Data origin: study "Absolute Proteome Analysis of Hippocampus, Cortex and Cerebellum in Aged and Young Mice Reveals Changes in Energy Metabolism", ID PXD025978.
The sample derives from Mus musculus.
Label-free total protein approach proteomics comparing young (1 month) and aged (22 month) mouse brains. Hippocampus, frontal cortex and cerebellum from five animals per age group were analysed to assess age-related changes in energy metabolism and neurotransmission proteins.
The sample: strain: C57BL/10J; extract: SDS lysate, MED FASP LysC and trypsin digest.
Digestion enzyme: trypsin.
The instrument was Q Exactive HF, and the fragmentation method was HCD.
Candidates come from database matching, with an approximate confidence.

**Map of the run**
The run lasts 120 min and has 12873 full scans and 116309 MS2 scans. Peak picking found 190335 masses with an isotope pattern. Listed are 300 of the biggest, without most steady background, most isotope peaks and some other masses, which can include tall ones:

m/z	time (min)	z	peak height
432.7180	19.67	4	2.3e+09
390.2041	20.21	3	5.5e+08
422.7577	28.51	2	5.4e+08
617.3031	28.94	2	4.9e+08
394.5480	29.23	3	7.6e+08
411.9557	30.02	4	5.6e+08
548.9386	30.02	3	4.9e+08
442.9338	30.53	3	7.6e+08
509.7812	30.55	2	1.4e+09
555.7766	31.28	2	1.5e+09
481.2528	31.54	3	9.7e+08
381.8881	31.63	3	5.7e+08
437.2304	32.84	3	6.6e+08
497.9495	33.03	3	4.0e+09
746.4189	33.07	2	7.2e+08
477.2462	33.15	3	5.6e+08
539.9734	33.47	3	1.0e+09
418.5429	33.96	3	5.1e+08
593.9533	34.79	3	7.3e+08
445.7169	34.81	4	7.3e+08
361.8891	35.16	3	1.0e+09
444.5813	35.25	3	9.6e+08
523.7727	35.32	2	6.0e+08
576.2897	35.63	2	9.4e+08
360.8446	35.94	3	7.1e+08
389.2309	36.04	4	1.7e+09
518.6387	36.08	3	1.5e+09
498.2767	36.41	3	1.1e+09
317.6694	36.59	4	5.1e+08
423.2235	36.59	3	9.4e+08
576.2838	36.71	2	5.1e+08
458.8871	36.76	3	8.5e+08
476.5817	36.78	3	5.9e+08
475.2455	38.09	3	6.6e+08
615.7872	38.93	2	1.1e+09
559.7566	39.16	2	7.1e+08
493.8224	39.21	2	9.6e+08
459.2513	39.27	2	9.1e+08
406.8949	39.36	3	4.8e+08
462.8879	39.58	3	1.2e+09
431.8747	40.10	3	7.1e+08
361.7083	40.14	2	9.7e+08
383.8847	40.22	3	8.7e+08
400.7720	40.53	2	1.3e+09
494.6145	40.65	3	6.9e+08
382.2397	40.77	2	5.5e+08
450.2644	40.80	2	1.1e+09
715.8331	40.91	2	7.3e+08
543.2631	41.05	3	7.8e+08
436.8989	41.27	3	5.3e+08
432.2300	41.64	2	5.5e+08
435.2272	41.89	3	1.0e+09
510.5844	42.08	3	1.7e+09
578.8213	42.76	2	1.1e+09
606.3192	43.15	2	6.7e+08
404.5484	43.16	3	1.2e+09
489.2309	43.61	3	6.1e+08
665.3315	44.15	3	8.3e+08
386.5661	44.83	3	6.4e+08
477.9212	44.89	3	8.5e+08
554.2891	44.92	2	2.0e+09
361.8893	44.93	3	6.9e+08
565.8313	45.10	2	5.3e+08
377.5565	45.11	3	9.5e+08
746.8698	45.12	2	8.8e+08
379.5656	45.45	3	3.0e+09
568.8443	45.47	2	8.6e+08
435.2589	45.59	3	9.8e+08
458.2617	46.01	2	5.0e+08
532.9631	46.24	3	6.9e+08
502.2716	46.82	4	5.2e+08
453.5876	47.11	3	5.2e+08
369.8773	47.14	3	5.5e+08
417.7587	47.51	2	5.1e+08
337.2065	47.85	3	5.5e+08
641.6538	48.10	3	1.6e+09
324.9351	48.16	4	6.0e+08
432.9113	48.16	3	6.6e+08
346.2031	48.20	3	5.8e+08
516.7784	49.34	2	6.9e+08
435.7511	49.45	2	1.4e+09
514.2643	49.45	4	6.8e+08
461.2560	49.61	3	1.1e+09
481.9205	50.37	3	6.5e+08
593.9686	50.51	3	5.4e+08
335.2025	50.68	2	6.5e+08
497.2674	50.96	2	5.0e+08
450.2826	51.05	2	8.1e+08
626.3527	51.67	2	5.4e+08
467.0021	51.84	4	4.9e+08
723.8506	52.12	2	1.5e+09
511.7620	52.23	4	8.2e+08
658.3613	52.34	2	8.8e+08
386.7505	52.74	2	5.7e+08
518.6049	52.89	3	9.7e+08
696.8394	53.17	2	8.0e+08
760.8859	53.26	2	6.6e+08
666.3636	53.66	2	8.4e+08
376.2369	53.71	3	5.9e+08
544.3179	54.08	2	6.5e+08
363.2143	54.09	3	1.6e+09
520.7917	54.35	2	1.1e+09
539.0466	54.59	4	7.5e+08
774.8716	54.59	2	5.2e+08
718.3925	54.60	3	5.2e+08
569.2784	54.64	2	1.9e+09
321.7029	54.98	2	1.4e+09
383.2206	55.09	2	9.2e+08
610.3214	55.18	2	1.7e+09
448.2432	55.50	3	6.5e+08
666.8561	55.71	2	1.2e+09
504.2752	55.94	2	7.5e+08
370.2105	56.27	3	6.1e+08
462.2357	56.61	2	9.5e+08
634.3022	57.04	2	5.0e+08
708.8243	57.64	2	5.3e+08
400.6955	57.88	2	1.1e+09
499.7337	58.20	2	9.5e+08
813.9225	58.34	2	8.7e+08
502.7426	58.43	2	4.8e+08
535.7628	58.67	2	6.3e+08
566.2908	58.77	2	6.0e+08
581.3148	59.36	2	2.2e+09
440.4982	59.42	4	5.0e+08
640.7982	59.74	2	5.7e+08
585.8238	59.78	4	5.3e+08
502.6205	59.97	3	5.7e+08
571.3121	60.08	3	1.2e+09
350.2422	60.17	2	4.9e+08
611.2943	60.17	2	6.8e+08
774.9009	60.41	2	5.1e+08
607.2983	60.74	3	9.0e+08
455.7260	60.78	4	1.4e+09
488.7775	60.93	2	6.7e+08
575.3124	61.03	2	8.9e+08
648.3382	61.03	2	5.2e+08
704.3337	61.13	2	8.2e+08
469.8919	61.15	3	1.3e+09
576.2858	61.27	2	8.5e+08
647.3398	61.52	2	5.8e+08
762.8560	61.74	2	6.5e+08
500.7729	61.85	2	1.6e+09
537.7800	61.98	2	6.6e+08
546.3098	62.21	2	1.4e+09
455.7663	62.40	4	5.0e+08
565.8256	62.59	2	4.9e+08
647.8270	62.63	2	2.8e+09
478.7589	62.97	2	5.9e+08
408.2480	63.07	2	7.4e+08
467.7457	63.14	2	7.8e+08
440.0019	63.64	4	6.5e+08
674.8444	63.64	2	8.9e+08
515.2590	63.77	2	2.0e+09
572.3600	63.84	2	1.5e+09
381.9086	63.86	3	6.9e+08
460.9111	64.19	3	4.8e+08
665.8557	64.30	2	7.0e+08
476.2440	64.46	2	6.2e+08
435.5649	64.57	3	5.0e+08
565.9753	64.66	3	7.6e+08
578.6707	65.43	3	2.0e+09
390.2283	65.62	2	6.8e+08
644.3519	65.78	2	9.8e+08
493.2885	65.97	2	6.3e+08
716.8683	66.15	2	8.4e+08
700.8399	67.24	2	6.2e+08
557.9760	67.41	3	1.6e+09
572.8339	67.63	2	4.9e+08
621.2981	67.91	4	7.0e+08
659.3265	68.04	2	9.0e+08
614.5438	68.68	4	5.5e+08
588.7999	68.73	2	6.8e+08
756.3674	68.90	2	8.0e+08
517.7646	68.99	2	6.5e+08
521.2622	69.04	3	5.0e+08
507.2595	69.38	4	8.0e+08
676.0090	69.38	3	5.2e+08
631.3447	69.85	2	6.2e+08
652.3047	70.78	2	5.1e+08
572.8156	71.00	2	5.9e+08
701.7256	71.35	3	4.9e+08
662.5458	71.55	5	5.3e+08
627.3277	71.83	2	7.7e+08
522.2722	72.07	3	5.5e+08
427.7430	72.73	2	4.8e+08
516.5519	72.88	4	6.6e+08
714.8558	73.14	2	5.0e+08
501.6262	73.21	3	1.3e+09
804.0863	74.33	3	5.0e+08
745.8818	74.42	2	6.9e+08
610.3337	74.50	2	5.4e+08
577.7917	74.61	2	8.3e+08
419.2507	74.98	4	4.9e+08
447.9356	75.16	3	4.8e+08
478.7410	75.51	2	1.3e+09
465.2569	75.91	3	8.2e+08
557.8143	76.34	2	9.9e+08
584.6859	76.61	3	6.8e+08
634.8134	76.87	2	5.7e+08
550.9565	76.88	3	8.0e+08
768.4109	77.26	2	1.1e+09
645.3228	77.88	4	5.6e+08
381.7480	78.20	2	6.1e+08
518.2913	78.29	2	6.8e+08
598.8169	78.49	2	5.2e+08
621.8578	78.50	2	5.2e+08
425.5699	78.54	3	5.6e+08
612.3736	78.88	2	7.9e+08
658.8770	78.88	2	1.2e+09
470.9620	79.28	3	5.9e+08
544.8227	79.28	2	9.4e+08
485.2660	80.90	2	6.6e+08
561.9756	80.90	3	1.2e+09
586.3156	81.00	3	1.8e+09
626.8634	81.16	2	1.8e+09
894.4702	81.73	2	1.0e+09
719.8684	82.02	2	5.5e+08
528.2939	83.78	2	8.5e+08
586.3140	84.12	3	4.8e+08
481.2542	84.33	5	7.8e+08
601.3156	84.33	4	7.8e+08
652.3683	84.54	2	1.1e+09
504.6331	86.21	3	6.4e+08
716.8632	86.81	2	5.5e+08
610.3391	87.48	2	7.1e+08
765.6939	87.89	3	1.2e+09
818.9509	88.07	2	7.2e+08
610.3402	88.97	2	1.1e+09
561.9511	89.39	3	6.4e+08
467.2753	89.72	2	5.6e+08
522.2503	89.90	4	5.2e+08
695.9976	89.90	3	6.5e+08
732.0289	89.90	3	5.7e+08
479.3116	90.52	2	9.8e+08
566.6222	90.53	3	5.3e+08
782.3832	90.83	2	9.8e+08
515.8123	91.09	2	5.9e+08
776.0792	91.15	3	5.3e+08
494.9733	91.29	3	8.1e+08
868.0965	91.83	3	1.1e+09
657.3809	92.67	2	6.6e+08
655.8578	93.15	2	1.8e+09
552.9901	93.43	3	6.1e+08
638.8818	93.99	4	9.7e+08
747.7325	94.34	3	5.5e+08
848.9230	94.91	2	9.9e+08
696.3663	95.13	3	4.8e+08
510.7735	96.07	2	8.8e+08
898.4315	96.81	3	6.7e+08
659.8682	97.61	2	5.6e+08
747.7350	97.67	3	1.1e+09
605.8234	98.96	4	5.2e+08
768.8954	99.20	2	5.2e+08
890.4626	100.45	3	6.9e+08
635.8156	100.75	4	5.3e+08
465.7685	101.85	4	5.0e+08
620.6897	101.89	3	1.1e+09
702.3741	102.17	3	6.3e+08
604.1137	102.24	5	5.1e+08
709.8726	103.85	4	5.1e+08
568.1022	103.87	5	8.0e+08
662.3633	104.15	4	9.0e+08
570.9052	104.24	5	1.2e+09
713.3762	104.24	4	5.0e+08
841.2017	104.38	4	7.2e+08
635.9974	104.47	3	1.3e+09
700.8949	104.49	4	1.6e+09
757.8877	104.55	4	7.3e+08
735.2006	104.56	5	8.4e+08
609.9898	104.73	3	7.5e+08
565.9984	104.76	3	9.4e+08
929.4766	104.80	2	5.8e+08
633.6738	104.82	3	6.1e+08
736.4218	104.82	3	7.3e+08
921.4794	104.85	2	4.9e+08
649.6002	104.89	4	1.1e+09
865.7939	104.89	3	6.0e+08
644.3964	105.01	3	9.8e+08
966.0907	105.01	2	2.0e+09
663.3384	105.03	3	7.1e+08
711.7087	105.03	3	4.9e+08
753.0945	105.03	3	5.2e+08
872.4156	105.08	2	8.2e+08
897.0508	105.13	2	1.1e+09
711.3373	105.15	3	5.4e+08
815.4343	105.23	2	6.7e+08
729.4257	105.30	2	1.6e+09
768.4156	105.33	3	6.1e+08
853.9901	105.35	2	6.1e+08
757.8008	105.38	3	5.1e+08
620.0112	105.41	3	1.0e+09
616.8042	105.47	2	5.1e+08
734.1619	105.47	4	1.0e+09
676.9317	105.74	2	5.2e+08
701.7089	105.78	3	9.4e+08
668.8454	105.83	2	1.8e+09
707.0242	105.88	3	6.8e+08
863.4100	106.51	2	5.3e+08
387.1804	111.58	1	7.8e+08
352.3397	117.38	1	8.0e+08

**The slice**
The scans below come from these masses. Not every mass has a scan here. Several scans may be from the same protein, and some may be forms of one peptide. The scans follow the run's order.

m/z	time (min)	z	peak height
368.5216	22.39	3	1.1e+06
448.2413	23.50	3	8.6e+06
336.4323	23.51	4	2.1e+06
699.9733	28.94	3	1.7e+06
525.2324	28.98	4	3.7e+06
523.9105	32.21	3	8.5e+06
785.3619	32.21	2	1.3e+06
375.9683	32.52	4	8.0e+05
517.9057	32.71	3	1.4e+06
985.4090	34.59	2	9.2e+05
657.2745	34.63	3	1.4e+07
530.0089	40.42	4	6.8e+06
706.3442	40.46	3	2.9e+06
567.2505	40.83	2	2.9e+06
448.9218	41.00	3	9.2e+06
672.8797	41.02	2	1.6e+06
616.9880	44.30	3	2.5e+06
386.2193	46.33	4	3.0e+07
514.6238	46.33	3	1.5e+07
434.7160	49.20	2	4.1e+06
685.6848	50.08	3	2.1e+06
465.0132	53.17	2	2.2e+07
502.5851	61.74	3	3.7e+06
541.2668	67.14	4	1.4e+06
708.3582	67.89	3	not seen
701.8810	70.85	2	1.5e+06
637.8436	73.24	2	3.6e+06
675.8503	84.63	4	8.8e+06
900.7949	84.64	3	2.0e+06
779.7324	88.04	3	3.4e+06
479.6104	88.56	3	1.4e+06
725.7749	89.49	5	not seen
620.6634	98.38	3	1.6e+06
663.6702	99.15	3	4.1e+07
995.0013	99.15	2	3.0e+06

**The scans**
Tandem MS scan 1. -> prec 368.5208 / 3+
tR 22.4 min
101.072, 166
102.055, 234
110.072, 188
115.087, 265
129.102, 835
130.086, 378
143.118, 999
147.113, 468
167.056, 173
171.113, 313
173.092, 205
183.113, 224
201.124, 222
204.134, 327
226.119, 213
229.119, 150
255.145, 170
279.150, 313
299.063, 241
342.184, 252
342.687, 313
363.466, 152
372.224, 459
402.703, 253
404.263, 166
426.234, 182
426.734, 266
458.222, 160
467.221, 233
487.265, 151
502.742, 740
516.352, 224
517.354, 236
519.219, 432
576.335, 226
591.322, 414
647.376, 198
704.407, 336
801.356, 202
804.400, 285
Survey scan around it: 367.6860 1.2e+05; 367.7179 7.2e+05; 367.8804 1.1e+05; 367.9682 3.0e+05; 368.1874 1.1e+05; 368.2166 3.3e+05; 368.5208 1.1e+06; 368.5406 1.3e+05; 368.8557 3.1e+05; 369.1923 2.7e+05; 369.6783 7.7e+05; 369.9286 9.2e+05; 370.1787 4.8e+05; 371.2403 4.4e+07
Peak identities: y1 +K (147.113) | y2 +G (204.134) | y6 (804.400) | y6 2+ (402.703) | y7 2+ +E (467.221) | y8 2+ +A (502.742) | b2 +VA (171.113) | y1-H2O (129.102) | y1-NH3 (130.086) | y7-H2O 2+ (458.222) | a2 (143.118) | immonium E (102.055)
Suggested sequence: VAEWREEGK (secure)

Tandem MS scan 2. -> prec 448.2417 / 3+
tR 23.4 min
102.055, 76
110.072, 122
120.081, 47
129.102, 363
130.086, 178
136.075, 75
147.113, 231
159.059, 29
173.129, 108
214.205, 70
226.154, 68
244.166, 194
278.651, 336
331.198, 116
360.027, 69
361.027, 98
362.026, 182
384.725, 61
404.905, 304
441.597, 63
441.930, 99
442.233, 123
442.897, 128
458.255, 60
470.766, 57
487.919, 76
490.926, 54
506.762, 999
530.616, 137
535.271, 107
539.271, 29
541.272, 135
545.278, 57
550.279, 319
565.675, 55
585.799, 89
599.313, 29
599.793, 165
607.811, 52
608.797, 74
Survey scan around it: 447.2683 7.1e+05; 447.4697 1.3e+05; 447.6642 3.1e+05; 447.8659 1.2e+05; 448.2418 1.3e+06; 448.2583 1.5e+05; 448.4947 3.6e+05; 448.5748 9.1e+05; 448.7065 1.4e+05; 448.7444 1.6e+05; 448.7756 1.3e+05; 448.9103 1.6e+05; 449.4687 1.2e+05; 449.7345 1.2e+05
Peak identities: y1 +K (147.113) | y2 +P (244.166) | y3 +S (331.198) | b5 2+ (278.651) | b7 2+ +VL (384.725) | b9 2+ +ED (506.762) | b10 2+ +S (550.279) | y1-H2O (129.102) | y1-NH3 (130.086) | y2-H2O (226.154) | b5-NH3 (539.271) | b10-H2O 2+ (541.272) | p-H2O 3+ (442.233) | immonium E (102.055)
Suggested sequence: RRAGDVLEDSPK (probable)

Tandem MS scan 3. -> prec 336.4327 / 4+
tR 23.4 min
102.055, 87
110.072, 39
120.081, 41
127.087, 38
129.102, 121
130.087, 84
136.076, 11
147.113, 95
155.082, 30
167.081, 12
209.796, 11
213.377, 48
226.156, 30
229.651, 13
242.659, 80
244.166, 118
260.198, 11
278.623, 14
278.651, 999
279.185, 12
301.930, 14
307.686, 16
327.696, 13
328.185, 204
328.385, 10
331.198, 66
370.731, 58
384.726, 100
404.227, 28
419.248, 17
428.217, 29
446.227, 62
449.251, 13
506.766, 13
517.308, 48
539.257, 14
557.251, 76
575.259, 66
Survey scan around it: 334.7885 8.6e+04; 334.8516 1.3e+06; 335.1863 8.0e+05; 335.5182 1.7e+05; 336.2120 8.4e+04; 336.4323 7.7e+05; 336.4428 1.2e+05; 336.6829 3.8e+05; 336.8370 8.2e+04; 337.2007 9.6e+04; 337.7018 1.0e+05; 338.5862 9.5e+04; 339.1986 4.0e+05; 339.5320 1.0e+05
The same neutral mass as scan 2, at another charge and at about the same time. Shared peaks include scan 2's b5 2+, b7 2+, b9 2+, y1, y2 and y3.
Peak identities: y1 +K (147.113) | y2 +P (244.166) | y3 +S (331.198) | y4 +D (446.227) | y5 +E (575.259) | b5 2+ (278.651) | b6 2+ +V (328.185) | b7 2+ +L (384.726) | b8 2+ +E (449.251) | b9 2+ +D (506.766) | y1-H2O (129.102) | y1-NH3 (130.087) | y2-H2O (226.156) | y4-H2O (428.217) | y5-H2O (557.251) | immonium E (102.055)
Suggested sequence: RRAGDVLEDSPK (secure)

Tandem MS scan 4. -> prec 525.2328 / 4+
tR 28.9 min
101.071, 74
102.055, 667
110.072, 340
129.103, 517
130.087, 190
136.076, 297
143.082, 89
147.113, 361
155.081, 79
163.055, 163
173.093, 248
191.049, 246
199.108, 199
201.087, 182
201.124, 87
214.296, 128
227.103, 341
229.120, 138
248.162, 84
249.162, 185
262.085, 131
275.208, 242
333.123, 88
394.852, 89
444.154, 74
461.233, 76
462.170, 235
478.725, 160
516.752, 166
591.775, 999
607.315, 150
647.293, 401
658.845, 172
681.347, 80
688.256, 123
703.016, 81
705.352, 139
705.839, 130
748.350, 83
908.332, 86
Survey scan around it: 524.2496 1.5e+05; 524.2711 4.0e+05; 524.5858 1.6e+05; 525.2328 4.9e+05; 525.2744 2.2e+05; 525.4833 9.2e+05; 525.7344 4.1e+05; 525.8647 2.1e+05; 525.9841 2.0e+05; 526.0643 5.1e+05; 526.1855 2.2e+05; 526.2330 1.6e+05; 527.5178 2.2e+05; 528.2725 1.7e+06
Peak identities: y1 +K (147.113) | y2 +K (275.208) | y7 (748.350) | y9 2+ +AH (478.725) | y11 2+ +PE (591.775) | y11 3+ (394.852) | y13 2+ +VE (705.839) | b2 +SC (191.049) | b3 +A (262.085) | b4 +A (333.123) | b5 +E (462.170) | b7 +PE (688.256) | y1-H2O (129.103) | y1-NH3 (130.087) | y12-H2O 2+ (647.293) | b5-H2O (444.154) | a2 (163.055) | internal-AA (143.082) | internal-AE-CO (173.093) | internal-EP-CO (199.108) | internal-AE (201.087) | internal-EV-CO (201.124) | internal-EP (227.103) | internal-EV (229.120) | immonium E (102.055) | immonium H (110.072)
Suggested sequence: SCAAEPEVEPEAHEGDGDKK (secure)

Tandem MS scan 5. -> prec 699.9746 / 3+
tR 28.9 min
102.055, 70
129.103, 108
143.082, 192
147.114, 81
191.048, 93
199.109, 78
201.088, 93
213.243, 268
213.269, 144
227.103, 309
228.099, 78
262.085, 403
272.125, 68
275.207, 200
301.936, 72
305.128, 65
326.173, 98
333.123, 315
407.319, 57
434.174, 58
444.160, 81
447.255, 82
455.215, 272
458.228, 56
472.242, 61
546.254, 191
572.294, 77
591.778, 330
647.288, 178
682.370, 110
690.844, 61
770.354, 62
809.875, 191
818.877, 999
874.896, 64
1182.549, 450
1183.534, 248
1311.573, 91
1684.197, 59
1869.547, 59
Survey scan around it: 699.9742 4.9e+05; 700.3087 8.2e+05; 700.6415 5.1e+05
The same neutral mass as scan 4, in a different charge state and at about the same time. The peaks in common include that scan's b2, b3, b4, y1, y2 and y11 2+.
Peak identities: y1 +K (147.114) | y2 +K (275.207) | y4 +GD (447.255) | y11 (1182.549) | y11 2+ (591.778) | y12 +E (1311.573) | y14 2+ +EV (770.354) | y15 2+ +P (818.877) | b2 +SC (191.048) | b3 +A (262.085) | b4 +A (333.123) | y1-H2O (129.103) | y12-H2O 2+ (647.288) | y15-H2O 2+ (809.875) | y16-NH3 2+ (874.896) | b5-H2O (444.160) | a4 (305.128) | internal-AA (143.082) | internal-EP-CO (199.109) | internal-AE (201.088) | internal-EP (227.103) | internal-AAE (272.125) | internal-PEV (326.173) | internal-EPEV (455.215) | immonium E (102.055)
Suggested sequence: SCAAEPEVEPEAHEGDGDKK (secure)

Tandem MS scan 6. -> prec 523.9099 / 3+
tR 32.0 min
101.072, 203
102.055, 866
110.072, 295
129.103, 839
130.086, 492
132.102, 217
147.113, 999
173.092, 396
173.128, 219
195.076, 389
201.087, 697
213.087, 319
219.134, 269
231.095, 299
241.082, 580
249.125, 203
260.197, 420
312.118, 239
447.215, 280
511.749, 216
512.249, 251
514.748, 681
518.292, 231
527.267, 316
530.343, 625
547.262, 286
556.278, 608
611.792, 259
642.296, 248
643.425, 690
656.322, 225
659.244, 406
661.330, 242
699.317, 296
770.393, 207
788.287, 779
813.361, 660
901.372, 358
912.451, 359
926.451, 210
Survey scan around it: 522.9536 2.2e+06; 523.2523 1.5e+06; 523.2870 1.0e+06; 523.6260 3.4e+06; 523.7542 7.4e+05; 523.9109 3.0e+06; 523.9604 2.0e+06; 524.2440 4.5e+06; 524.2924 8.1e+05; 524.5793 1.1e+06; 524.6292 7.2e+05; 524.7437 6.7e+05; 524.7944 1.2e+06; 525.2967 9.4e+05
Peak identities: y1 +L (132.102) | y2 +S (219.134) | y8 (912.451) | y10 2+ +AQ (556.278) | y12 2+ +AE (656.322) | y9-H2O 2+ (511.749) | y9-NH3 2+ (512.249) | y11-H2O 2+ (611.792) | b2-H2O (241.082) | b3-H2O (312.118) | a1 (102.055) | a2 (231.095) | immonium Q (101.072) | immonium H (110.072)
Suggested sequence: EEAEAQGVRDHESL (probable)

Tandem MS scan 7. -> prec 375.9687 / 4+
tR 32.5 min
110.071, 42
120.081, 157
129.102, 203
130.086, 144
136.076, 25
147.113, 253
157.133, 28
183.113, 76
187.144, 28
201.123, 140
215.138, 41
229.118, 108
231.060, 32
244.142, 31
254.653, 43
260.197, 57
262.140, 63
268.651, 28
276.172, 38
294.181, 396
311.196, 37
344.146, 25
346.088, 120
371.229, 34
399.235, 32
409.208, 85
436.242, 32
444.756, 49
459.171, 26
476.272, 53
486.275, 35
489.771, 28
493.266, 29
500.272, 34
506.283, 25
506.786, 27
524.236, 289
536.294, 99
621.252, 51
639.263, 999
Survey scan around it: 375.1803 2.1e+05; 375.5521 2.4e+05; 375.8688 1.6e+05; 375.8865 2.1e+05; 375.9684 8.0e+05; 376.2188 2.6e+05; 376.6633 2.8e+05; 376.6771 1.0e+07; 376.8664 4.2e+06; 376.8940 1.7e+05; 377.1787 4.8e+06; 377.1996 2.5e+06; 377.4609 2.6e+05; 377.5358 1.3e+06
Peak identities: y1 +K (147.113) | y2 +L (260.197) | b2 +RS (244.142) | b4 +LE (486.275) | b7 2+ +RTQ (436.242) | b8 2+ +Q (500.272) | y1-H2O (129.102) | y1-NH3 (130.086) | y3-H2O (371.229)
Suggested sequence: RSLERTQQLELK (secure)

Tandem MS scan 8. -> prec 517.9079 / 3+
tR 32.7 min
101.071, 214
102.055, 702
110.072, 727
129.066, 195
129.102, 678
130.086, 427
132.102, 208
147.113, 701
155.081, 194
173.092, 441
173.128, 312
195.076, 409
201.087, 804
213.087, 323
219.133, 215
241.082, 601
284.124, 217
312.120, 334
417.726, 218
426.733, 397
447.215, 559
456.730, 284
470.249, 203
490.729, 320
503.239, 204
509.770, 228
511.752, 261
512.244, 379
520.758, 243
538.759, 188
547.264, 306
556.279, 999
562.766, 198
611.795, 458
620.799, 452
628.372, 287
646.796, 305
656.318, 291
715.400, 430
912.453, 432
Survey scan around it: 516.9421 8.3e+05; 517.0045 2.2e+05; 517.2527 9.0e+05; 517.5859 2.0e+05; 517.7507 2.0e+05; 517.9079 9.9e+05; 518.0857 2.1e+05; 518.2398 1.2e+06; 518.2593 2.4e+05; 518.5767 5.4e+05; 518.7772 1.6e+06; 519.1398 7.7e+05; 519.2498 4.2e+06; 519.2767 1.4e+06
Peak identities: y1 +L (132.102) | y2 +S (219.133) | y8 (912.453) | y8 2+ (456.730) | y9 2+ +Q (520.758) | y10 2+ +A (556.279) | y11 2+ +E (620.799) | y12 2+ +A (656.318) | b2 +EE(-18.01) (241.082) | b3 +A (312.120) | y9-H2O 2+ (511.752) | y9-NH3 2+ (512.244) | y11-H2O 2+ (611.795) | a1 (102.055) | a2 (213.087) | a3 (284.124) | internal-AE-CO (173.092) | internal-AE (201.087) | immonium Q (101.071) | immonium H (110.072)
Suggested sequence: EE(-18.01)AEAQGVRDHESL (uncertain) / E(-18.01)EAEAQGVRDHESL (uncertain) / EEAE(-18.01)AQGVRDHESL (outside chance)
The fragments leave the site open.

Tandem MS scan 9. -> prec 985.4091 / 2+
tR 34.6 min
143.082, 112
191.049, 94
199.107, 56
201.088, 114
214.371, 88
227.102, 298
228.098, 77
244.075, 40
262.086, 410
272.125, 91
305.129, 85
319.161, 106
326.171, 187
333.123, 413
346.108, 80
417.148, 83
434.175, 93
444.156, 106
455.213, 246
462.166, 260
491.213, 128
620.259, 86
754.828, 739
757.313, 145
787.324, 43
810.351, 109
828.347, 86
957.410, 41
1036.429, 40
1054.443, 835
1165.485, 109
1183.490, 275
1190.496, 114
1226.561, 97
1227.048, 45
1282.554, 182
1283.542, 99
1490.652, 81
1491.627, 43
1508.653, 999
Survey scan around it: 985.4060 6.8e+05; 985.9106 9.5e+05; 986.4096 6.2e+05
Relative to scan 5, this peptide measures about 128.10 Da lighter. Shared peaks include that scan's b2, b3 and b4. Shifted by that mass, divided by the ion's charge: that scan's y4 to 319.161 (y3 here), y11 to 1054.443 (y10 here), y12 to 1183.490 (y11 here), y15 2+ to 754.828 (y14 2+ here).
Peak identities: y3 +GDK (319.161) | y5 +GD (491.213) | y6 +E (620.259) | y7 +H (757.313) | y8 +A (828.347) | y10 +PE (1054.443) | y11 +E (1183.490) | y12 +V (1282.554) | y14 +PE (1508.653) | y14 2+ (754.828) | b2 +SC (191.049) | b3 +A (262.086) | b4 +A (333.123) | b5 +E (462.166) | b8 +PEV (787.324) | y10-H2O (1036.429) | y11-H2O (1165.485) | y14-H2O (1490.652) | y14-NH3 (1491.627) | b3-H2O (244.075) | b5-H2O (444.156) | a4 (305.129) | internal-AA (143.082) | internal-EP-CO (199.107) | internal-AE (201.088) | internal-EP (227.102) | internal-AAE (272.125) | internal-PEV (326.171) | internal-EPEV (455.213)
Suggested sequence: SCAAEPEVEPEAHEGDGDK (secure)

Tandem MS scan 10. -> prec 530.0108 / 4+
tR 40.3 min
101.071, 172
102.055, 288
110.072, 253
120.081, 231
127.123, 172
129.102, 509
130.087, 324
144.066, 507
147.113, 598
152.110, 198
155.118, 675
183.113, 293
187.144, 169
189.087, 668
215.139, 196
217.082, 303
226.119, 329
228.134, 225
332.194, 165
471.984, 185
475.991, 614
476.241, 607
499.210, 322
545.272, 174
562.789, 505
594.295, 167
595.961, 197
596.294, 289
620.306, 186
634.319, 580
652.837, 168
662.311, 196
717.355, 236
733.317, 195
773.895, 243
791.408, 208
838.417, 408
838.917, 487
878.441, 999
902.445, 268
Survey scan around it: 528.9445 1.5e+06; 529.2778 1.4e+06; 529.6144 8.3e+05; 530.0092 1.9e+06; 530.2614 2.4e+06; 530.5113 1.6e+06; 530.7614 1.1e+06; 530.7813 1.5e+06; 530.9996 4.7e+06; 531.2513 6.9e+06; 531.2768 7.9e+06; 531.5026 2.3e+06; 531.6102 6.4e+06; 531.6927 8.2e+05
Peak identities: y1 +K (147.113) | y2 2+ +R (152.110) | y5 +DED (662.311) | y11 2+ (652.837) | y12 2+ +E (717.355) | y13 2+ +L (773.895) | y14 2+ +E (838.417) | y15 2+ +Q (902.445) | y16 3+ +P (634.319) | y16 4+ (475.991) | b2 +DT (217.082) | y1-H2O (129.102) | y1-NH3 (130.087) | a2 (189.087) | immonium Q (101.071) | immonium E (102.055) | y16 4+ isotope (476.241) | y14 2+ isotope (838.917)
Suggested sequence: DTPQELEQTRSAVDEDRK (secure)

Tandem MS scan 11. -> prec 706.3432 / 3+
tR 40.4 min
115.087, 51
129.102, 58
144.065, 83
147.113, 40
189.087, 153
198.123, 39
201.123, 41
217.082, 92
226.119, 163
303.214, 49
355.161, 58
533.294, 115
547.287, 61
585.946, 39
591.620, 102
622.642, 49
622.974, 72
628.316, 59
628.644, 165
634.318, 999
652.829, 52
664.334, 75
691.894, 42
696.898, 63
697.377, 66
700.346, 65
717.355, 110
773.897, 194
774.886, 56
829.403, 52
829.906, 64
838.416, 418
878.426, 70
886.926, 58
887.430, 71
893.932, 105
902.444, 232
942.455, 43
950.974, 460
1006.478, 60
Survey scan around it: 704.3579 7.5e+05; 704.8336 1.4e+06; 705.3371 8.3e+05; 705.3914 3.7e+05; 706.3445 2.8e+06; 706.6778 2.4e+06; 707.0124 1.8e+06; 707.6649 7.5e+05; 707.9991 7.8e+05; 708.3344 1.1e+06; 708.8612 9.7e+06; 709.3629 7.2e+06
Same neutral mass as scan 10, in a different charge state and at about the same time. Recurring here: that scan's b2, y1, y11 2+, y12 2+, y13 2+, y14 2+, y15 2+ and y16 3+.
Peak identities: y1 +K (147.113) | y2 +R (303.214) | y4 +ED (547.287) | y11 2+ (652.829) | y12 2+ +E (717.355) | y13 2+ +L (773.897) | y14 2+ +E (838.416) | y15 2+ +Q (902.444) | y16 2+ +P (950.974) | y16 3+ (634.318) | b2 +DT (217.082) | y1-H2O (129.102) | y14-H2O 2+ (829.403) | y14-NH3 2+ (829.906) | y15-NH3 2+ (893.932) | y16-NH3 2+ (942.455) | a2 (189.087) | p-H2O 3+ (700.346) | internal-PQ-CO (198.123) | internal-PQ (226.119) | internal-PQE (355.161)
Suggested sequence: DTPQELEQTRSAVDEDRK (secure)

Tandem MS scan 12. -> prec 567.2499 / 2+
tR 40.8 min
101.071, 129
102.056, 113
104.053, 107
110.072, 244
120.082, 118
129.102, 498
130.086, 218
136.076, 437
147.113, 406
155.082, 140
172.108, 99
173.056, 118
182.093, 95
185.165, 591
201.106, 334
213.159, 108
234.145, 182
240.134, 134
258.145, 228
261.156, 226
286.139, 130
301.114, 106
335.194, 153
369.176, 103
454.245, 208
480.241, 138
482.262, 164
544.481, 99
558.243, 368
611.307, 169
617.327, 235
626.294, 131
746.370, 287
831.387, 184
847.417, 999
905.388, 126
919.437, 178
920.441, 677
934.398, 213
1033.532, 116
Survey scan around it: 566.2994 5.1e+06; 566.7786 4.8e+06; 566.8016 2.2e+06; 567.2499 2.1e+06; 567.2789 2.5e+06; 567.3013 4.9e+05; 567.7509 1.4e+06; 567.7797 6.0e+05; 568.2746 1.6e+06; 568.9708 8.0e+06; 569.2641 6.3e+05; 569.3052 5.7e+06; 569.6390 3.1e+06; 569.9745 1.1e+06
Peak identities: y1 +K (147.113) | y2 +S (234.145) | y3 +T (335.194) | y4 +F (482.262) | y5 +E (611.307) | y7 +GY (831.387) | y8 +C (934.398) | y1-H2O (129.102) | y1-NH3 (130.086) | b2-H2O (182.093) | a1 (101.071) | a2 (172.108) | p-H2O 2+ (558.243) | immonium E (102.056) | immonium F (120.082) | immonium Y (136.076)
Suggested sequence: QACGYEFTSK (secure)

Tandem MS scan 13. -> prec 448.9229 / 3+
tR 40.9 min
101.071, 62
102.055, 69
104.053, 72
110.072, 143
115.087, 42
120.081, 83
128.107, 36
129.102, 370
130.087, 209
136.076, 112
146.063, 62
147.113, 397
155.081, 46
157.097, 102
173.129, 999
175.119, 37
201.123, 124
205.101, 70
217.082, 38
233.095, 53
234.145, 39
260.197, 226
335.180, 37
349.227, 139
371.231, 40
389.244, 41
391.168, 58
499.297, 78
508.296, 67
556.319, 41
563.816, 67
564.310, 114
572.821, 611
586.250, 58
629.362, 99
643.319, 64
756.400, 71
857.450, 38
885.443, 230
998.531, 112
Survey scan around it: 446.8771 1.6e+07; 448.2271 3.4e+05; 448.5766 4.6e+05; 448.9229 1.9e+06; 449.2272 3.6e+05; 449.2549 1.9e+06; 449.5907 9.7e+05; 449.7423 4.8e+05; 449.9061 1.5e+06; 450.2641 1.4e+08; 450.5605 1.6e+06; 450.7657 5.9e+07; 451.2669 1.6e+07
Peak identities: y1 +K (147.113) | y2 +L (260.197) | y3 +E (389.244) | y8 2+ (508.296) | y9 2+ +E (572.821) | y10 2+ +L (629.362) | b2 +SL (201.123) | y1-H2O (129.102) | y1-NH3 (130.087) | y3-H2O (371.231) | y8-H2O 2+ (499.297) | y9-H2O 2+ (563.816) | y9-NH3 2+ (564.310) | a2 (173.129) | immonium Q (101.071) | immonium E (102.055)
Suggested sequence: SLERTQQLELK (secure)

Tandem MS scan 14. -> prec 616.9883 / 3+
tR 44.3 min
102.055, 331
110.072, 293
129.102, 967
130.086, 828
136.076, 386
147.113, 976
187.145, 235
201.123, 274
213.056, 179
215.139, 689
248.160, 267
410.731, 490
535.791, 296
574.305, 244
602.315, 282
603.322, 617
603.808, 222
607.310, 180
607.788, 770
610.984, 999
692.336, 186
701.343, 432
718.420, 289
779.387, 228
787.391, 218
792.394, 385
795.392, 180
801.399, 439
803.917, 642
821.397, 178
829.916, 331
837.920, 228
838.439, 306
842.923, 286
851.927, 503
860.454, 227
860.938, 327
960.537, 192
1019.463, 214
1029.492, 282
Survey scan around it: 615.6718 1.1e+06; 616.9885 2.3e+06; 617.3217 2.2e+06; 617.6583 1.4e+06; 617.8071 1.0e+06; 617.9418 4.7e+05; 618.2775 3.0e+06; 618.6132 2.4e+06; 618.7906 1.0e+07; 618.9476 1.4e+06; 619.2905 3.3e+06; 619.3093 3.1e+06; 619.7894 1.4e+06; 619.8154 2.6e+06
Peak identities: y1 +K (147.113) | y2 +T (248.160) | y7 2+ (410.731) | y13 2+ (803.917) | y14 2+ +I (860.454) | b8 (1029.492) | b11 2+ +TRD (701.343) | b13 2+ +VT (801.399) | b14 2+ +T (851.927) | y1-H2O (129.102) | y1-NH3 (130.086) | y13-NH3 2+ (795.392) | b11-H2O 2+ (692.336) | b13-H2O 2+ (792.394) | b14-H2O 2+ (842.923) | a1 (102.055) | a2 (215.139) | p-H2O 3+ (610.984) | internal-VT (201.123)
Suggested sequence: EIVERWSETRDVTTK (probable)

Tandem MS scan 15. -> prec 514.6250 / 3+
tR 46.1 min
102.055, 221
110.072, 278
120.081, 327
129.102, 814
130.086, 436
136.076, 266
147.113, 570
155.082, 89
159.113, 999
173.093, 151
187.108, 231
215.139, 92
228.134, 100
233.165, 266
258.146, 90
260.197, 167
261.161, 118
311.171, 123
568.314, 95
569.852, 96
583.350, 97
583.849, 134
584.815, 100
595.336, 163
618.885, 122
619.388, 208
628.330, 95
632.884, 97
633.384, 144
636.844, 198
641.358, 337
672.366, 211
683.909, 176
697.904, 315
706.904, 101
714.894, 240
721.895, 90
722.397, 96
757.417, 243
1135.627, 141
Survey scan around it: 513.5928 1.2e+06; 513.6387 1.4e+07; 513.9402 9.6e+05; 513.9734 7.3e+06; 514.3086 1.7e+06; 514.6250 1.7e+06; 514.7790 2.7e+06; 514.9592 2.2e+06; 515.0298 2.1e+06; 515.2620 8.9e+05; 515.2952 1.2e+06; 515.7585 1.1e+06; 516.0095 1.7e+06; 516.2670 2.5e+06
Peak identities: y1 +K (147.113) | y9 2+ (584.815) | y10 2+ +L (641.358) | y11 2+ +F (714.894) | b2 +IF (261.161) | y1-H2O (129.102) | y1-NH3 (130.086) | a2 (233.165) | immonium E (102.055) | immonium H (110.072) | immonium F (120.081) | immonium Y (136.076)
Suggested sequence: IFLESHVRHLYK (probable)

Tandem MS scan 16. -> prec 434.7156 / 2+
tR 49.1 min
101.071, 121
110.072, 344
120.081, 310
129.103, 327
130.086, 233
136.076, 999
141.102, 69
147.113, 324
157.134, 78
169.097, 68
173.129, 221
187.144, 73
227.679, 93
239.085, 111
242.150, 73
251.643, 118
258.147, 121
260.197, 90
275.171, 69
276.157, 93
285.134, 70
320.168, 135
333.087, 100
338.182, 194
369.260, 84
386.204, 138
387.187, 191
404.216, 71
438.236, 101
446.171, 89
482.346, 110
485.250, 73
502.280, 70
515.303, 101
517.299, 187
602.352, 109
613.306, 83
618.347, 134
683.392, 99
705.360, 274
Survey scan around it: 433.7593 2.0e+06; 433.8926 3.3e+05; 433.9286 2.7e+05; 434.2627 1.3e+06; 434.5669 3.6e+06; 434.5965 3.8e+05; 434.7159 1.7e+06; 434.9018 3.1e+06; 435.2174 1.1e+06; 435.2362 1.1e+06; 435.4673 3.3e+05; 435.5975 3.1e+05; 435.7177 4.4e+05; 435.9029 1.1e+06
Peak identities: y1 +K (147.113) | y2 +L (260.197) | y5 +DNL (602.352) | y6 +C (705.360) | y1-H2O (129.103) | y1-NH3 (130.086) | a2 (239.085) | internal-CDN (333.087) | internal-CDNL (446.171) | immonium Y (136.076)
Suggested sequence: YCDNLLK (probable)
Likely co-fragmented peptide: SLHFQATLQEK [z=3] - y2 (276.157) | b3 (338.182) | y3 (404.216) | b4 (485.250) | y4 (517.299) | b5 (613.306) | y5 (618.347)

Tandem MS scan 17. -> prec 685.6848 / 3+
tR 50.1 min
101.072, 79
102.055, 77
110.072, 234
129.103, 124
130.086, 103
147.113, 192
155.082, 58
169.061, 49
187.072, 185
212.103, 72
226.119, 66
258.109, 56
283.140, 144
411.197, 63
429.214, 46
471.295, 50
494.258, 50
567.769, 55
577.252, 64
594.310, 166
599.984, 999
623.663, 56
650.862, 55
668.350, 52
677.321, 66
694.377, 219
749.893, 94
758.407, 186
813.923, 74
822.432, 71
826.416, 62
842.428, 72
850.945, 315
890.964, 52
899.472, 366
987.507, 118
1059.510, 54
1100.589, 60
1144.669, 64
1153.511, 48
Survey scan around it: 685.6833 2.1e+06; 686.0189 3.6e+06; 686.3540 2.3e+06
Peak identities: y1 +K (147.113) | y8 (987.507) | y8 2+ (494.258) | y9 +L (1100.589) | y11 2+ +TV (650.862) | y12 2+ +S (694.377) | y13 2+ +Q (758.407) | y14 2+ +Q (822.432) | y15 2+ +G (850.945) | y16 2+ +P (899.472) | y16 3+ (599.984) | y17 3+ +A (623.663) | b2 +EG (187.072) | b3 +A (258.109) | y1-H2O (129.103) | y1-NH3 (130.086) | y13-NH3 2+ (749.893) | y14-NH3 2+ (813.923) | y15-NH3 2+ (842.428) | y16-NH3 2+ (890.964) | b2-H2O (169.061) | a1 (102.055) | internal-PG (155.082) | internal-GAP (226.119) | internal-PGQ (283.140) | internal-PGQQ (411.197) | immonium Q (101.072)
Suggested sequence: EGAPGQQSTVLPREESLEK (secure)

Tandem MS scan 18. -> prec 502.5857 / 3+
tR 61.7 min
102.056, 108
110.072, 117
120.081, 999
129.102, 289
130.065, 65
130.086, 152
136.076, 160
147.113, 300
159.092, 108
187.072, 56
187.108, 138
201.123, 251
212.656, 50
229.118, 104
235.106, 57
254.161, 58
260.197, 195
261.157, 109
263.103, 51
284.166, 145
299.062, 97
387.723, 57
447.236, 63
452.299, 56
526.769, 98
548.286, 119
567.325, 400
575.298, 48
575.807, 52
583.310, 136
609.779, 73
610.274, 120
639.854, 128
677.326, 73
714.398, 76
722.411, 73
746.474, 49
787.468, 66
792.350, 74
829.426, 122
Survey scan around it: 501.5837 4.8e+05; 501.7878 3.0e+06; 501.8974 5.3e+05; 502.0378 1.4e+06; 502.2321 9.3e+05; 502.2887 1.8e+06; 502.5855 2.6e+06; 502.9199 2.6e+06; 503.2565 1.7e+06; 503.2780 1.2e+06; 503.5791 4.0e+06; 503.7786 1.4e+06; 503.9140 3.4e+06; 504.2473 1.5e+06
Peak identities: y1 +K (147.113) | y2 +N (261.157) | y3 +W (447.236) | y4 +T (548.286) | y5 +E (677.326) | y6 +D (792.350) | b2 +PR (254.161) | b4 +VV (452.299) | b5 +D (567.325) | b5 2+ (284.166) | b6 +F (714.398) | b7 +D (829.426) | y1-H2O (129.102) | y1-NH3 (130.086) | internal-DF-CO (235.106) | internal-DF (263.103) | immonium E (102.056) | immonium F (120.081) | immonium W (159.092)
Suggested sequence: PRVVDFDETWNK (secure)

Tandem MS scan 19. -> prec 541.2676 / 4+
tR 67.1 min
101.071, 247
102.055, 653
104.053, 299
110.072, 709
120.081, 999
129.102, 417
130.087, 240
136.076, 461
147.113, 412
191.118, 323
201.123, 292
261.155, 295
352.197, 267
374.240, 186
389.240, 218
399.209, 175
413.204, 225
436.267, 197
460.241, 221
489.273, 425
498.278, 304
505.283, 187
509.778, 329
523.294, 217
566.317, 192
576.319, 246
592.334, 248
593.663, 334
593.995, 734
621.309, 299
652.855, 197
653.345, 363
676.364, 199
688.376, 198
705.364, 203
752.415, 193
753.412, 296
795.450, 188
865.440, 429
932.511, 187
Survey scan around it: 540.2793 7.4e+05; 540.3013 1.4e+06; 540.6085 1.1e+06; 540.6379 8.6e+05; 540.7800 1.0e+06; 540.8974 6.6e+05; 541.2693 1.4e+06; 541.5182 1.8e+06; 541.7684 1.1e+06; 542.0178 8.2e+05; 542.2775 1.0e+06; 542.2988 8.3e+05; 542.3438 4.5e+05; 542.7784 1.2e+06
Peak identities: y1 +K (147.113) | y2 +N (261.155) | y3 +I (374.240) | y4 +M (505.283) | y5 +A (576.319) | y6 +E (705.364) | b7 2+ (389.240) | b9 2+ +MS (498.278) | b11 2+ +MD (621.309) | y1-H2O (129.102) | y1-NH3 (130.087) | b9-H2O 2+ (489.273) | immonium E (102.055) | immonium M (104.053) | immonium H (110.072)
Suggested sequence: RLIHGLSMSMDSEEAMINK (secure)

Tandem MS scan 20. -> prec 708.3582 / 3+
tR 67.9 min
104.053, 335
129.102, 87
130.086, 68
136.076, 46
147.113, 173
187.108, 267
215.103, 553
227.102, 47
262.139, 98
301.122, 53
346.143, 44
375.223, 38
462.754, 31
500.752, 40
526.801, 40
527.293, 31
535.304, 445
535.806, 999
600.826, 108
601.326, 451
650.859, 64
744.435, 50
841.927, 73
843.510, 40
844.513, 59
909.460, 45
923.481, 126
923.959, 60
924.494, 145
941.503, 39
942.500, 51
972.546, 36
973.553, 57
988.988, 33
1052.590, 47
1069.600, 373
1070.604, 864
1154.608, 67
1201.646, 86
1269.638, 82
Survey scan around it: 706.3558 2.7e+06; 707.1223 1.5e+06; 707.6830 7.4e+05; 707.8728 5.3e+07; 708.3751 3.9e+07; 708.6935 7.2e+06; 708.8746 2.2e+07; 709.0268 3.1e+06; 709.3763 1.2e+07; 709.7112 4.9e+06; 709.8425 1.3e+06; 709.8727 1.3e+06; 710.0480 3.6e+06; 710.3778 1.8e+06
Peak identities: y1 +K (147.113) | y8 2+ (500.752) | b14 2+ (841.927) | b16 2+ +YM (988.988) | y1-H2O (129.102) | y1-NH3 (130.086) | immonium M (104.053) | immonium Y (136.076)
Suggested sequence: RVYSLFLDESRSTQYMK (uncertain)

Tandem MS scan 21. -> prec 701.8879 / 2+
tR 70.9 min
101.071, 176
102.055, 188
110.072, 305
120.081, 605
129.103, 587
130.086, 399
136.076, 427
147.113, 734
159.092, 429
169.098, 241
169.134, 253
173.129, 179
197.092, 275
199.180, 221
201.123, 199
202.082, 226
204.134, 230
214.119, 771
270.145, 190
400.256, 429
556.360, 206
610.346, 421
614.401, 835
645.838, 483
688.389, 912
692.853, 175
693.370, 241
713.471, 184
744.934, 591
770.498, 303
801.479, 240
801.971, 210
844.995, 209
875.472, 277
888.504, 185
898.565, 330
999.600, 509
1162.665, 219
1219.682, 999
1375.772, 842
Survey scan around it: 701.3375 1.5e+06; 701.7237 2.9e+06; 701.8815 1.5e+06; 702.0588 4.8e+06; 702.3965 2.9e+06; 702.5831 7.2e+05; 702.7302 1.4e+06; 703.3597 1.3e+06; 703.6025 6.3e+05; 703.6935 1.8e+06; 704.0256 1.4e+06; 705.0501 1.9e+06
Peak identities: y1 +K (147.113) | y2 +G (204.134) | y1-H2O (129.103) | y1-NH3 (130.086) | a2 (169.134) | p-NH3 2+ (693.370) | immonium H (110.072)
Suggested sequence: PVGGPVHLDVLDGK (uncertain)

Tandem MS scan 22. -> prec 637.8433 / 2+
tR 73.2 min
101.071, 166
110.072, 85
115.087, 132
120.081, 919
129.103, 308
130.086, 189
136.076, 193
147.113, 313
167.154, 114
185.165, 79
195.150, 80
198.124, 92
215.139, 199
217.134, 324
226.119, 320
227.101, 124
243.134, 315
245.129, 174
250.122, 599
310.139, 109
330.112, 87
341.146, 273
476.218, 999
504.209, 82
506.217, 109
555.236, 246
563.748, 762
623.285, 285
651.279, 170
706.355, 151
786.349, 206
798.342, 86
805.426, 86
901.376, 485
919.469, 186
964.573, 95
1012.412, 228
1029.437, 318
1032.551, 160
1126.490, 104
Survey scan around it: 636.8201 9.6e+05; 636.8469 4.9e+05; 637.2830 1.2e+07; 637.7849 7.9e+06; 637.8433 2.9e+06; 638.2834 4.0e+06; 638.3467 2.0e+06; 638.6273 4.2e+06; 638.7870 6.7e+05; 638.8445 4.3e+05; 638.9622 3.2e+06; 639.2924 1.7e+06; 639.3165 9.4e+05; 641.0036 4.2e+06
Peak identities: y1 +K (147.113) | y6 (706.355) | y7 +V (805.426) | y8 +N (919.469) | y9 +I (1032.551) | b2 +IE (243.134) | y1-H2O (129.103) | y1-NH3 (130.086) | a2 (215.139) | immonium Q (101.071)
Suggested sequence: IEINVLNTCQK (secure)
Likely co-fragmented peptide: FPQDYFPECK [z=2] - b2 (245.129) | y2 (250.122) | y4 (476.218) | y5 (623.285) | b5 (651.279) | y6 (786.349) | b6 (798.342) | y7 (901.376) | y8 (1029.437) | y9 (1126.490)

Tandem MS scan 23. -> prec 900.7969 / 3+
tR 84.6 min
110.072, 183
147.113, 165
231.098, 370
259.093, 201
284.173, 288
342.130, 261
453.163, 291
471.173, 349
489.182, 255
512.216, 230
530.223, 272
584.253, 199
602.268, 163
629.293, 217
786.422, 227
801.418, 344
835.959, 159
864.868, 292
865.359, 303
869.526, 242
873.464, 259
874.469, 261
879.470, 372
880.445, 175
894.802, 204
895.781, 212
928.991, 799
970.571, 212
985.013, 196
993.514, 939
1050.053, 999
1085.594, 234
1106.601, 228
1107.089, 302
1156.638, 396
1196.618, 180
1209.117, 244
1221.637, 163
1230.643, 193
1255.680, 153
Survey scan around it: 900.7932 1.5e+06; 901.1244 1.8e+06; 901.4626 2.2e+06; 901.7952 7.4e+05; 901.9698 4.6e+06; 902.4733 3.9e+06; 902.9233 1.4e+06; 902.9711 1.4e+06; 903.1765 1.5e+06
Peak identities: y1 +K (147.113) | y9 (874.469) | y12 +QID (1230.643) | y15 2+ +VEI (786.422) | y16 2+ +V (835.959) | y18 2+ +GE (928.991) | y19 2+ +E (993.514) | y20 2+ +I (1050.053) | y21 2+ +I (1106.601) | y23 2+ +TE (1221.637) | b2 +EE (259.093) | b4 +TE (489.182) | b5 +I (602.268) | b3-H2O (342.130) | b4-H2O (471.173) | b5-H2O (584.253) | a2 (231.098)
Suggested sequence: EETEIIEGEVVEIQIDRPATGTGSK (probable)

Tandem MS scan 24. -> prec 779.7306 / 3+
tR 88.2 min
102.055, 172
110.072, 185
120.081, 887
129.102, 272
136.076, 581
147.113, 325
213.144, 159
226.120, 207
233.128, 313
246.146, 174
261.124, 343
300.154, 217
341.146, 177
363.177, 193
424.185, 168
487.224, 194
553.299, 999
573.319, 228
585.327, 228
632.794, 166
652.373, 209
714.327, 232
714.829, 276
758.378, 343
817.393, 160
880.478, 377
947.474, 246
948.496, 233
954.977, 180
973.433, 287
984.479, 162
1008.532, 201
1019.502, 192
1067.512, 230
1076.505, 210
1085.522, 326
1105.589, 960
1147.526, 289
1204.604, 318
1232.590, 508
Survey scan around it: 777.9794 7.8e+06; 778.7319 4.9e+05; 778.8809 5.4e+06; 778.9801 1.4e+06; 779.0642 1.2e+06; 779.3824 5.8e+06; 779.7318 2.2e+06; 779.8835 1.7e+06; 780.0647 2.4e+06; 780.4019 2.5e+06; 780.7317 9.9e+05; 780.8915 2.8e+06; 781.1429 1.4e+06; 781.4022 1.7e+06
Peak identities: y1 +K (147.113) | y6 (652.373) | y8 +DI (880.478) | y9 +Q (1008.532) | y10 +P (1105.589) | y10 2+ (553.299) | b8 (758.378) | b10 +PE (984.479) | b11 +T (1085.522) | b12 +F (1232.590) | y1-H2O (129.102) | b3-H2O (226.120) | b11-H2O (1067.512) | a12 (1204.604) | internal-PQD (341.146) | immonium E (102.055) | immonium F (120.081)
Suggested sequence: VSGSERAAPETFPQDIFSTGLK (probable)

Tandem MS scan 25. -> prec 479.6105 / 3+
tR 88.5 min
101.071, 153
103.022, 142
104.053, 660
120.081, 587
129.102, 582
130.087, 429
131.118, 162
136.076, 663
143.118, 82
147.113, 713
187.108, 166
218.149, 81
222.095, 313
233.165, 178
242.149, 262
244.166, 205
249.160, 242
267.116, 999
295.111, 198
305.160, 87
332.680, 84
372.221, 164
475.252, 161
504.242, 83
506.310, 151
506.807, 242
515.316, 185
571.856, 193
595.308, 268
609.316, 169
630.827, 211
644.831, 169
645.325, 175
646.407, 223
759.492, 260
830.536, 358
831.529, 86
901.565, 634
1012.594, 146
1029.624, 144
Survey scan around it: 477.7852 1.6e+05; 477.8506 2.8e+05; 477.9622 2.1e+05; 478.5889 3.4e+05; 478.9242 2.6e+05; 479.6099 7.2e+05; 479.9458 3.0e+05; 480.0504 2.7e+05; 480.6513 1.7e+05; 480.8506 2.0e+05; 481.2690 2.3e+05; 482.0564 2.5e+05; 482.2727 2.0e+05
Peak identities: y1 +K (147.113) | y5 (646.407) | y6 +I (759.492) | y7 +A (830.536) | y8 +A (901.565) | y9 +Q (1029.624) | y9 2+ (515.316) | y10 2+ +L (571.856) | b2 +MY (295.111) | y1-H2O (129.102) | y1-NH3 (130.087) | y9-NH3 (1012.594) | y9-NH3 2+ (506.807) | a2 (267.116) | internal-LQ (242.149) | immonium Q (101.071) | immonium M (104.053) | immonium Y (136.076)
Suggested sequence: MYLQAAIVRIMK (secure)

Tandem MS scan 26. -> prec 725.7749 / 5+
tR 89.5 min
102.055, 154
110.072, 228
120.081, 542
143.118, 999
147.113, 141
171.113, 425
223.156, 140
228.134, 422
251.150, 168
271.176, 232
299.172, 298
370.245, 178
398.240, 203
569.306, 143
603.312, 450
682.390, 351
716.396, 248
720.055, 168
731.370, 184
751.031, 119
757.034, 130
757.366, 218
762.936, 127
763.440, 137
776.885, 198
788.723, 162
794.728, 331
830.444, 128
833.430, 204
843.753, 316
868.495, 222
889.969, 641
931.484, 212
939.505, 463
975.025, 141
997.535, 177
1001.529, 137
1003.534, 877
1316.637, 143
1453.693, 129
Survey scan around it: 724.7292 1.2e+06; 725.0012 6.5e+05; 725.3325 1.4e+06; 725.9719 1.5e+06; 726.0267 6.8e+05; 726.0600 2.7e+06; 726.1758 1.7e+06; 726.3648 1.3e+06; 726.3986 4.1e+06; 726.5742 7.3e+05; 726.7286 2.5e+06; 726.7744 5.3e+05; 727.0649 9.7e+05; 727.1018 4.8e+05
Peak identities: y1 +K (147.113) | y5 (569.306) | y6 +L (682.390) | y6 3+ (228.134) | y8 +SV (868.495) | y9 +E (997.535) | b2 +HI (251.150) | b20 3+ (757.034) | b21 3+ +L (794.728) | b22 3+ +F (843.753) | a2 (223.156) | immonium E (102.055) | immonium H (110.072) | immonium F (120.081) | b20 3+ isotope (757.366)
Suggested sequence: HIHDEGLRATSNLTQEHMPTLFVESVLEVHGK (probable)

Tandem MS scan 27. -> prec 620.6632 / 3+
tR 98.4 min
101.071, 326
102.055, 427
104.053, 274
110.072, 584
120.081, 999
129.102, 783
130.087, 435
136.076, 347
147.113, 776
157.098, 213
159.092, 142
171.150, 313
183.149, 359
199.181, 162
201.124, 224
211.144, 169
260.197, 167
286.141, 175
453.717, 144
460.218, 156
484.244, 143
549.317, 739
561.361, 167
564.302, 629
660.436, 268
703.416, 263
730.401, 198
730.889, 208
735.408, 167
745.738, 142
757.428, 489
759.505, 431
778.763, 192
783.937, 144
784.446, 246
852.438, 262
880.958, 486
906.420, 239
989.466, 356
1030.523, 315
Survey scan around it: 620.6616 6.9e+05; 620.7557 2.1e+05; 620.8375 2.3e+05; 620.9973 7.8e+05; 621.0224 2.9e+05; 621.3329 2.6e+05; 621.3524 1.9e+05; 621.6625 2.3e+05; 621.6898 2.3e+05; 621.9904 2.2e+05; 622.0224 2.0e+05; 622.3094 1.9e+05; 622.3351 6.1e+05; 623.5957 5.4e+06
Peak identities: y1 +K (147.113) | y2 +I (260.197) | y6 (703.416) | y14 2+ (852.438) | y15 2+ +G (880.958) | b2 +VG (157.098) | b3 +E (286.141) | y1-NH3 (130.087) | a2 (129.102) | immonium Q (101.071) | immonium E (102.055) | immonium M (104.053)
Suggested sequence: VGEDLRQDMLALQMIK (probable)

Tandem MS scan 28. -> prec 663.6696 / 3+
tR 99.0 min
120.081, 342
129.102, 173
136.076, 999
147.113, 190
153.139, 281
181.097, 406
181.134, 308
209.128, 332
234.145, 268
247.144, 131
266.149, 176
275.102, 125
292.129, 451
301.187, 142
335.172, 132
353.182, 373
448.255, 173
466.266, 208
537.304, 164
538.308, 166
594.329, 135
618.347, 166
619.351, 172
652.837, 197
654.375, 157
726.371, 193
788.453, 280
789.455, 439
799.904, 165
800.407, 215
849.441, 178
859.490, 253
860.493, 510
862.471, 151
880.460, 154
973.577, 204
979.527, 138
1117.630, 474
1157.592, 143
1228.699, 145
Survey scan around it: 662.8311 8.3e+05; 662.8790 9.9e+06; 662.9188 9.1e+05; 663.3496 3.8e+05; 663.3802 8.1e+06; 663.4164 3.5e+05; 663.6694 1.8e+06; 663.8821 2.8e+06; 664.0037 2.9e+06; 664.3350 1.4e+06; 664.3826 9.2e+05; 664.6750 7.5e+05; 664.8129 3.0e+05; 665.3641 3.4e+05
Peak identities: y1 +K (147.113) | y3 +GP (301.187) | y8 (862.471) | y11 +GTH (1157.592) | y12 2+ +F (652.837) | y13 2+ +F (726.371) | y14 2+ +F (799.904) | y15 2+ +V (849.441) | b2 +YQ (292.129) | y1-H2O (129.102) | b2-NH3 (275.102) | immonium F (120.081) | immonium Y (136.076) | y14 2+ isotope (800.407)
Suggested sequence: YQVFFFGTHETAFLGPK (secure)

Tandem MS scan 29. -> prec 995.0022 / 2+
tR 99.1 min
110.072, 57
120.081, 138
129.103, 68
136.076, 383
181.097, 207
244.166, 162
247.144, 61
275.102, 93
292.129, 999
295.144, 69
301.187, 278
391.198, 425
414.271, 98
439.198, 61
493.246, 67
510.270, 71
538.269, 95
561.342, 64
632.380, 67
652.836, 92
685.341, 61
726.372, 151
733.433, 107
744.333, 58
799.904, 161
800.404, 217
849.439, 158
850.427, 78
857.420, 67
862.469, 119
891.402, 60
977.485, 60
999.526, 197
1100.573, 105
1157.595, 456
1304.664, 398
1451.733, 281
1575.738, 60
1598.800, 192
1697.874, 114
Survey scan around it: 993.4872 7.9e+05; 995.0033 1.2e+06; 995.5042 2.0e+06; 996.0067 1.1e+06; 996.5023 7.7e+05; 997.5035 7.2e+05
Same neutral mass as scan 28, in a different charge state and at about the same time. The peaks in common include scan 28's b2, y3, y8, y11, y12 2+, y13 2+, y14 2+ and y15 2+.
Peak identities: y2 +PK (244.166) | y3 +G (301.187) | y4 +L (414.271) | y5 +F (561.342) | y6 +A (632.380) | y8 +ET (862.469) | y9 +H (999.526) | y10 +T (1100.573) | y11 +G (1157.595) | y12 +F (1304.664) | y12 2+ (652.836) | y13 +F (1451.733) | y13 2+ (726.372) | y14 +F (1598.800) | y14 2+ (799.904) | y15 +V (1697.874) | y15 2+ (849.439) | b2 +YQ (292.129) | b3 +V (391.198) | b4 +F (538.269) | b5 +F (685.341) | b13 (1575.738) | y1-H2O (129.103) | b2-NH3 (275.102) | a4 (510.270) | internal-VF (247.144) | internal-FF (295.144) | immonium H (110.072) | immonium F (120.081) | immonium Y (136.076) | y14 2+ isotope (800.404)
Suggested sequence: YQVFFFGTHETAFLGPK (secure)

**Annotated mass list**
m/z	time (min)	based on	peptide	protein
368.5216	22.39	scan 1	VAEWREEGK	Ruvbl2
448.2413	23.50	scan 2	RRAGDVLEDSPK	Hdgf
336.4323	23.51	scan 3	RRAGDVLEDSPK	Hdgf
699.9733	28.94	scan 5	SCAAEPEVEPEAHEGDGDKK	Hdgf
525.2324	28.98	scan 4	SCAAEPEVEPEAHEGDGDKK	Hdgf
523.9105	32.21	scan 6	EEAEAQGVRDHESL	Hdgf
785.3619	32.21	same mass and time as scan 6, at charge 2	EEAEAQGVRDHESL	Hdgf
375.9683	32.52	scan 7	RSLERTQQLELK	Map7d2
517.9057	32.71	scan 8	EE(-18.01)AEAQGVRDHESL (site uncertain)	Hdgf
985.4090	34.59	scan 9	SCAAEPEVEPEAHEGDGDK	Hdgf
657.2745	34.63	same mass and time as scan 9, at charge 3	SCAAEPEVEPEAHEGDGDK	Hdgf
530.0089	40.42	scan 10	DTPQELEQTRSAVDEDRK	Cul2
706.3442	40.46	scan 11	DTPQELEQTRSAVDEDRK	Cul2
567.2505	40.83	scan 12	QACGYEFTSK	Cul2
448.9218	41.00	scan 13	SLERTQQLELK	Map7d2
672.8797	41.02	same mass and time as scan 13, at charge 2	SLERTQQLELK	Map7d2
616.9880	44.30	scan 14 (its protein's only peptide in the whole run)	EIVERWSETRDVTTK	Ccdc43 (rests on one peptide)
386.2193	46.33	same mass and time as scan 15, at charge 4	IFLESHVRHLYK	Cul2
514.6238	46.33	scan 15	IFLESHVRHLYK	Cul2
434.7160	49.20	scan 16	YCDNLLK	Cul2
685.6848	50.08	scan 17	EGAPGQQSTVLPREESLEK	Map7d2
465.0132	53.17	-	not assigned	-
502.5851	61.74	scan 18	PRVVDFDETWNK	Cul2
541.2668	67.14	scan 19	RLIHGLSMSMDSEEAMINK	Cul2
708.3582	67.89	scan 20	RVYSLFLDESRSTQYMK (uncertain)	Ruvbl2, if the peptide is right
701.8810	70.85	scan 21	PVGGPVHLDVLDGK (only a guess)	Map7d2, if the peptide is right
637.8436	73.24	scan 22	IEINVLNTCQK	Map7d2
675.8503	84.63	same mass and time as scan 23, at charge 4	EETEIIEGEVVEIQIDRPATGTGSK	Ruvbl2
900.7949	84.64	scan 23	EETEIIEGEVVEIQIDRPATGTGSK	Ruvbl2
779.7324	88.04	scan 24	VSGSERAAPETFPQDIFSTGLK	Map7d2
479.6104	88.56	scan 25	MYLQAAIVRIMK	Cul2
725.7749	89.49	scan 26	HIHDEGLRATSNLTQEHMPTLFVESVLEVHGK	Cul2
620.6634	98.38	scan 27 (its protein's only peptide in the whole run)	VGEDLRQDMLALQMIK	Pik3c2a (rests on one peptide)
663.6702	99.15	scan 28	YQVFFFGTHETAFLGPK	Hdgf
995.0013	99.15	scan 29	YQVFFFGTHETAFLGPK	Hdgf

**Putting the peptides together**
- Scans 1 and 23: 2 peptides of RuvB-like 2 (Ruvbl2, Q9WTM5). These scans cover residues 133-157 and 280-288 of its 463 residues. Scan 20 may belong here too.
- Scans 2, 3, 4, 5, 6, 8, 9, 28 and 29: 5 peptides of Hepatoma-derived growth factor (Hdgf, P51859). These scans cover residues 45-61, 107-126, 156-167 and 224-237 of its 237 residues.
- Scans 7, 13, 17, 22 and 24: 5 peptides of MAP7 domain-containing protein 2 (Map7d2, A2AG50). These scans cover residues 155-166, 386-404 and 636-668 of its 781 residues. Scan 21 may belong here too.
- Scans 10, 11, 12, 15, 16, 18, 19, 25 and 26: 8 peptides of Cullin-2 (Cul2, Q9D4H8). These scans cover residues 5-16, 63-74, 318-349, 394-400, 442-460, 463-472 and 660-689 of its 745 residues.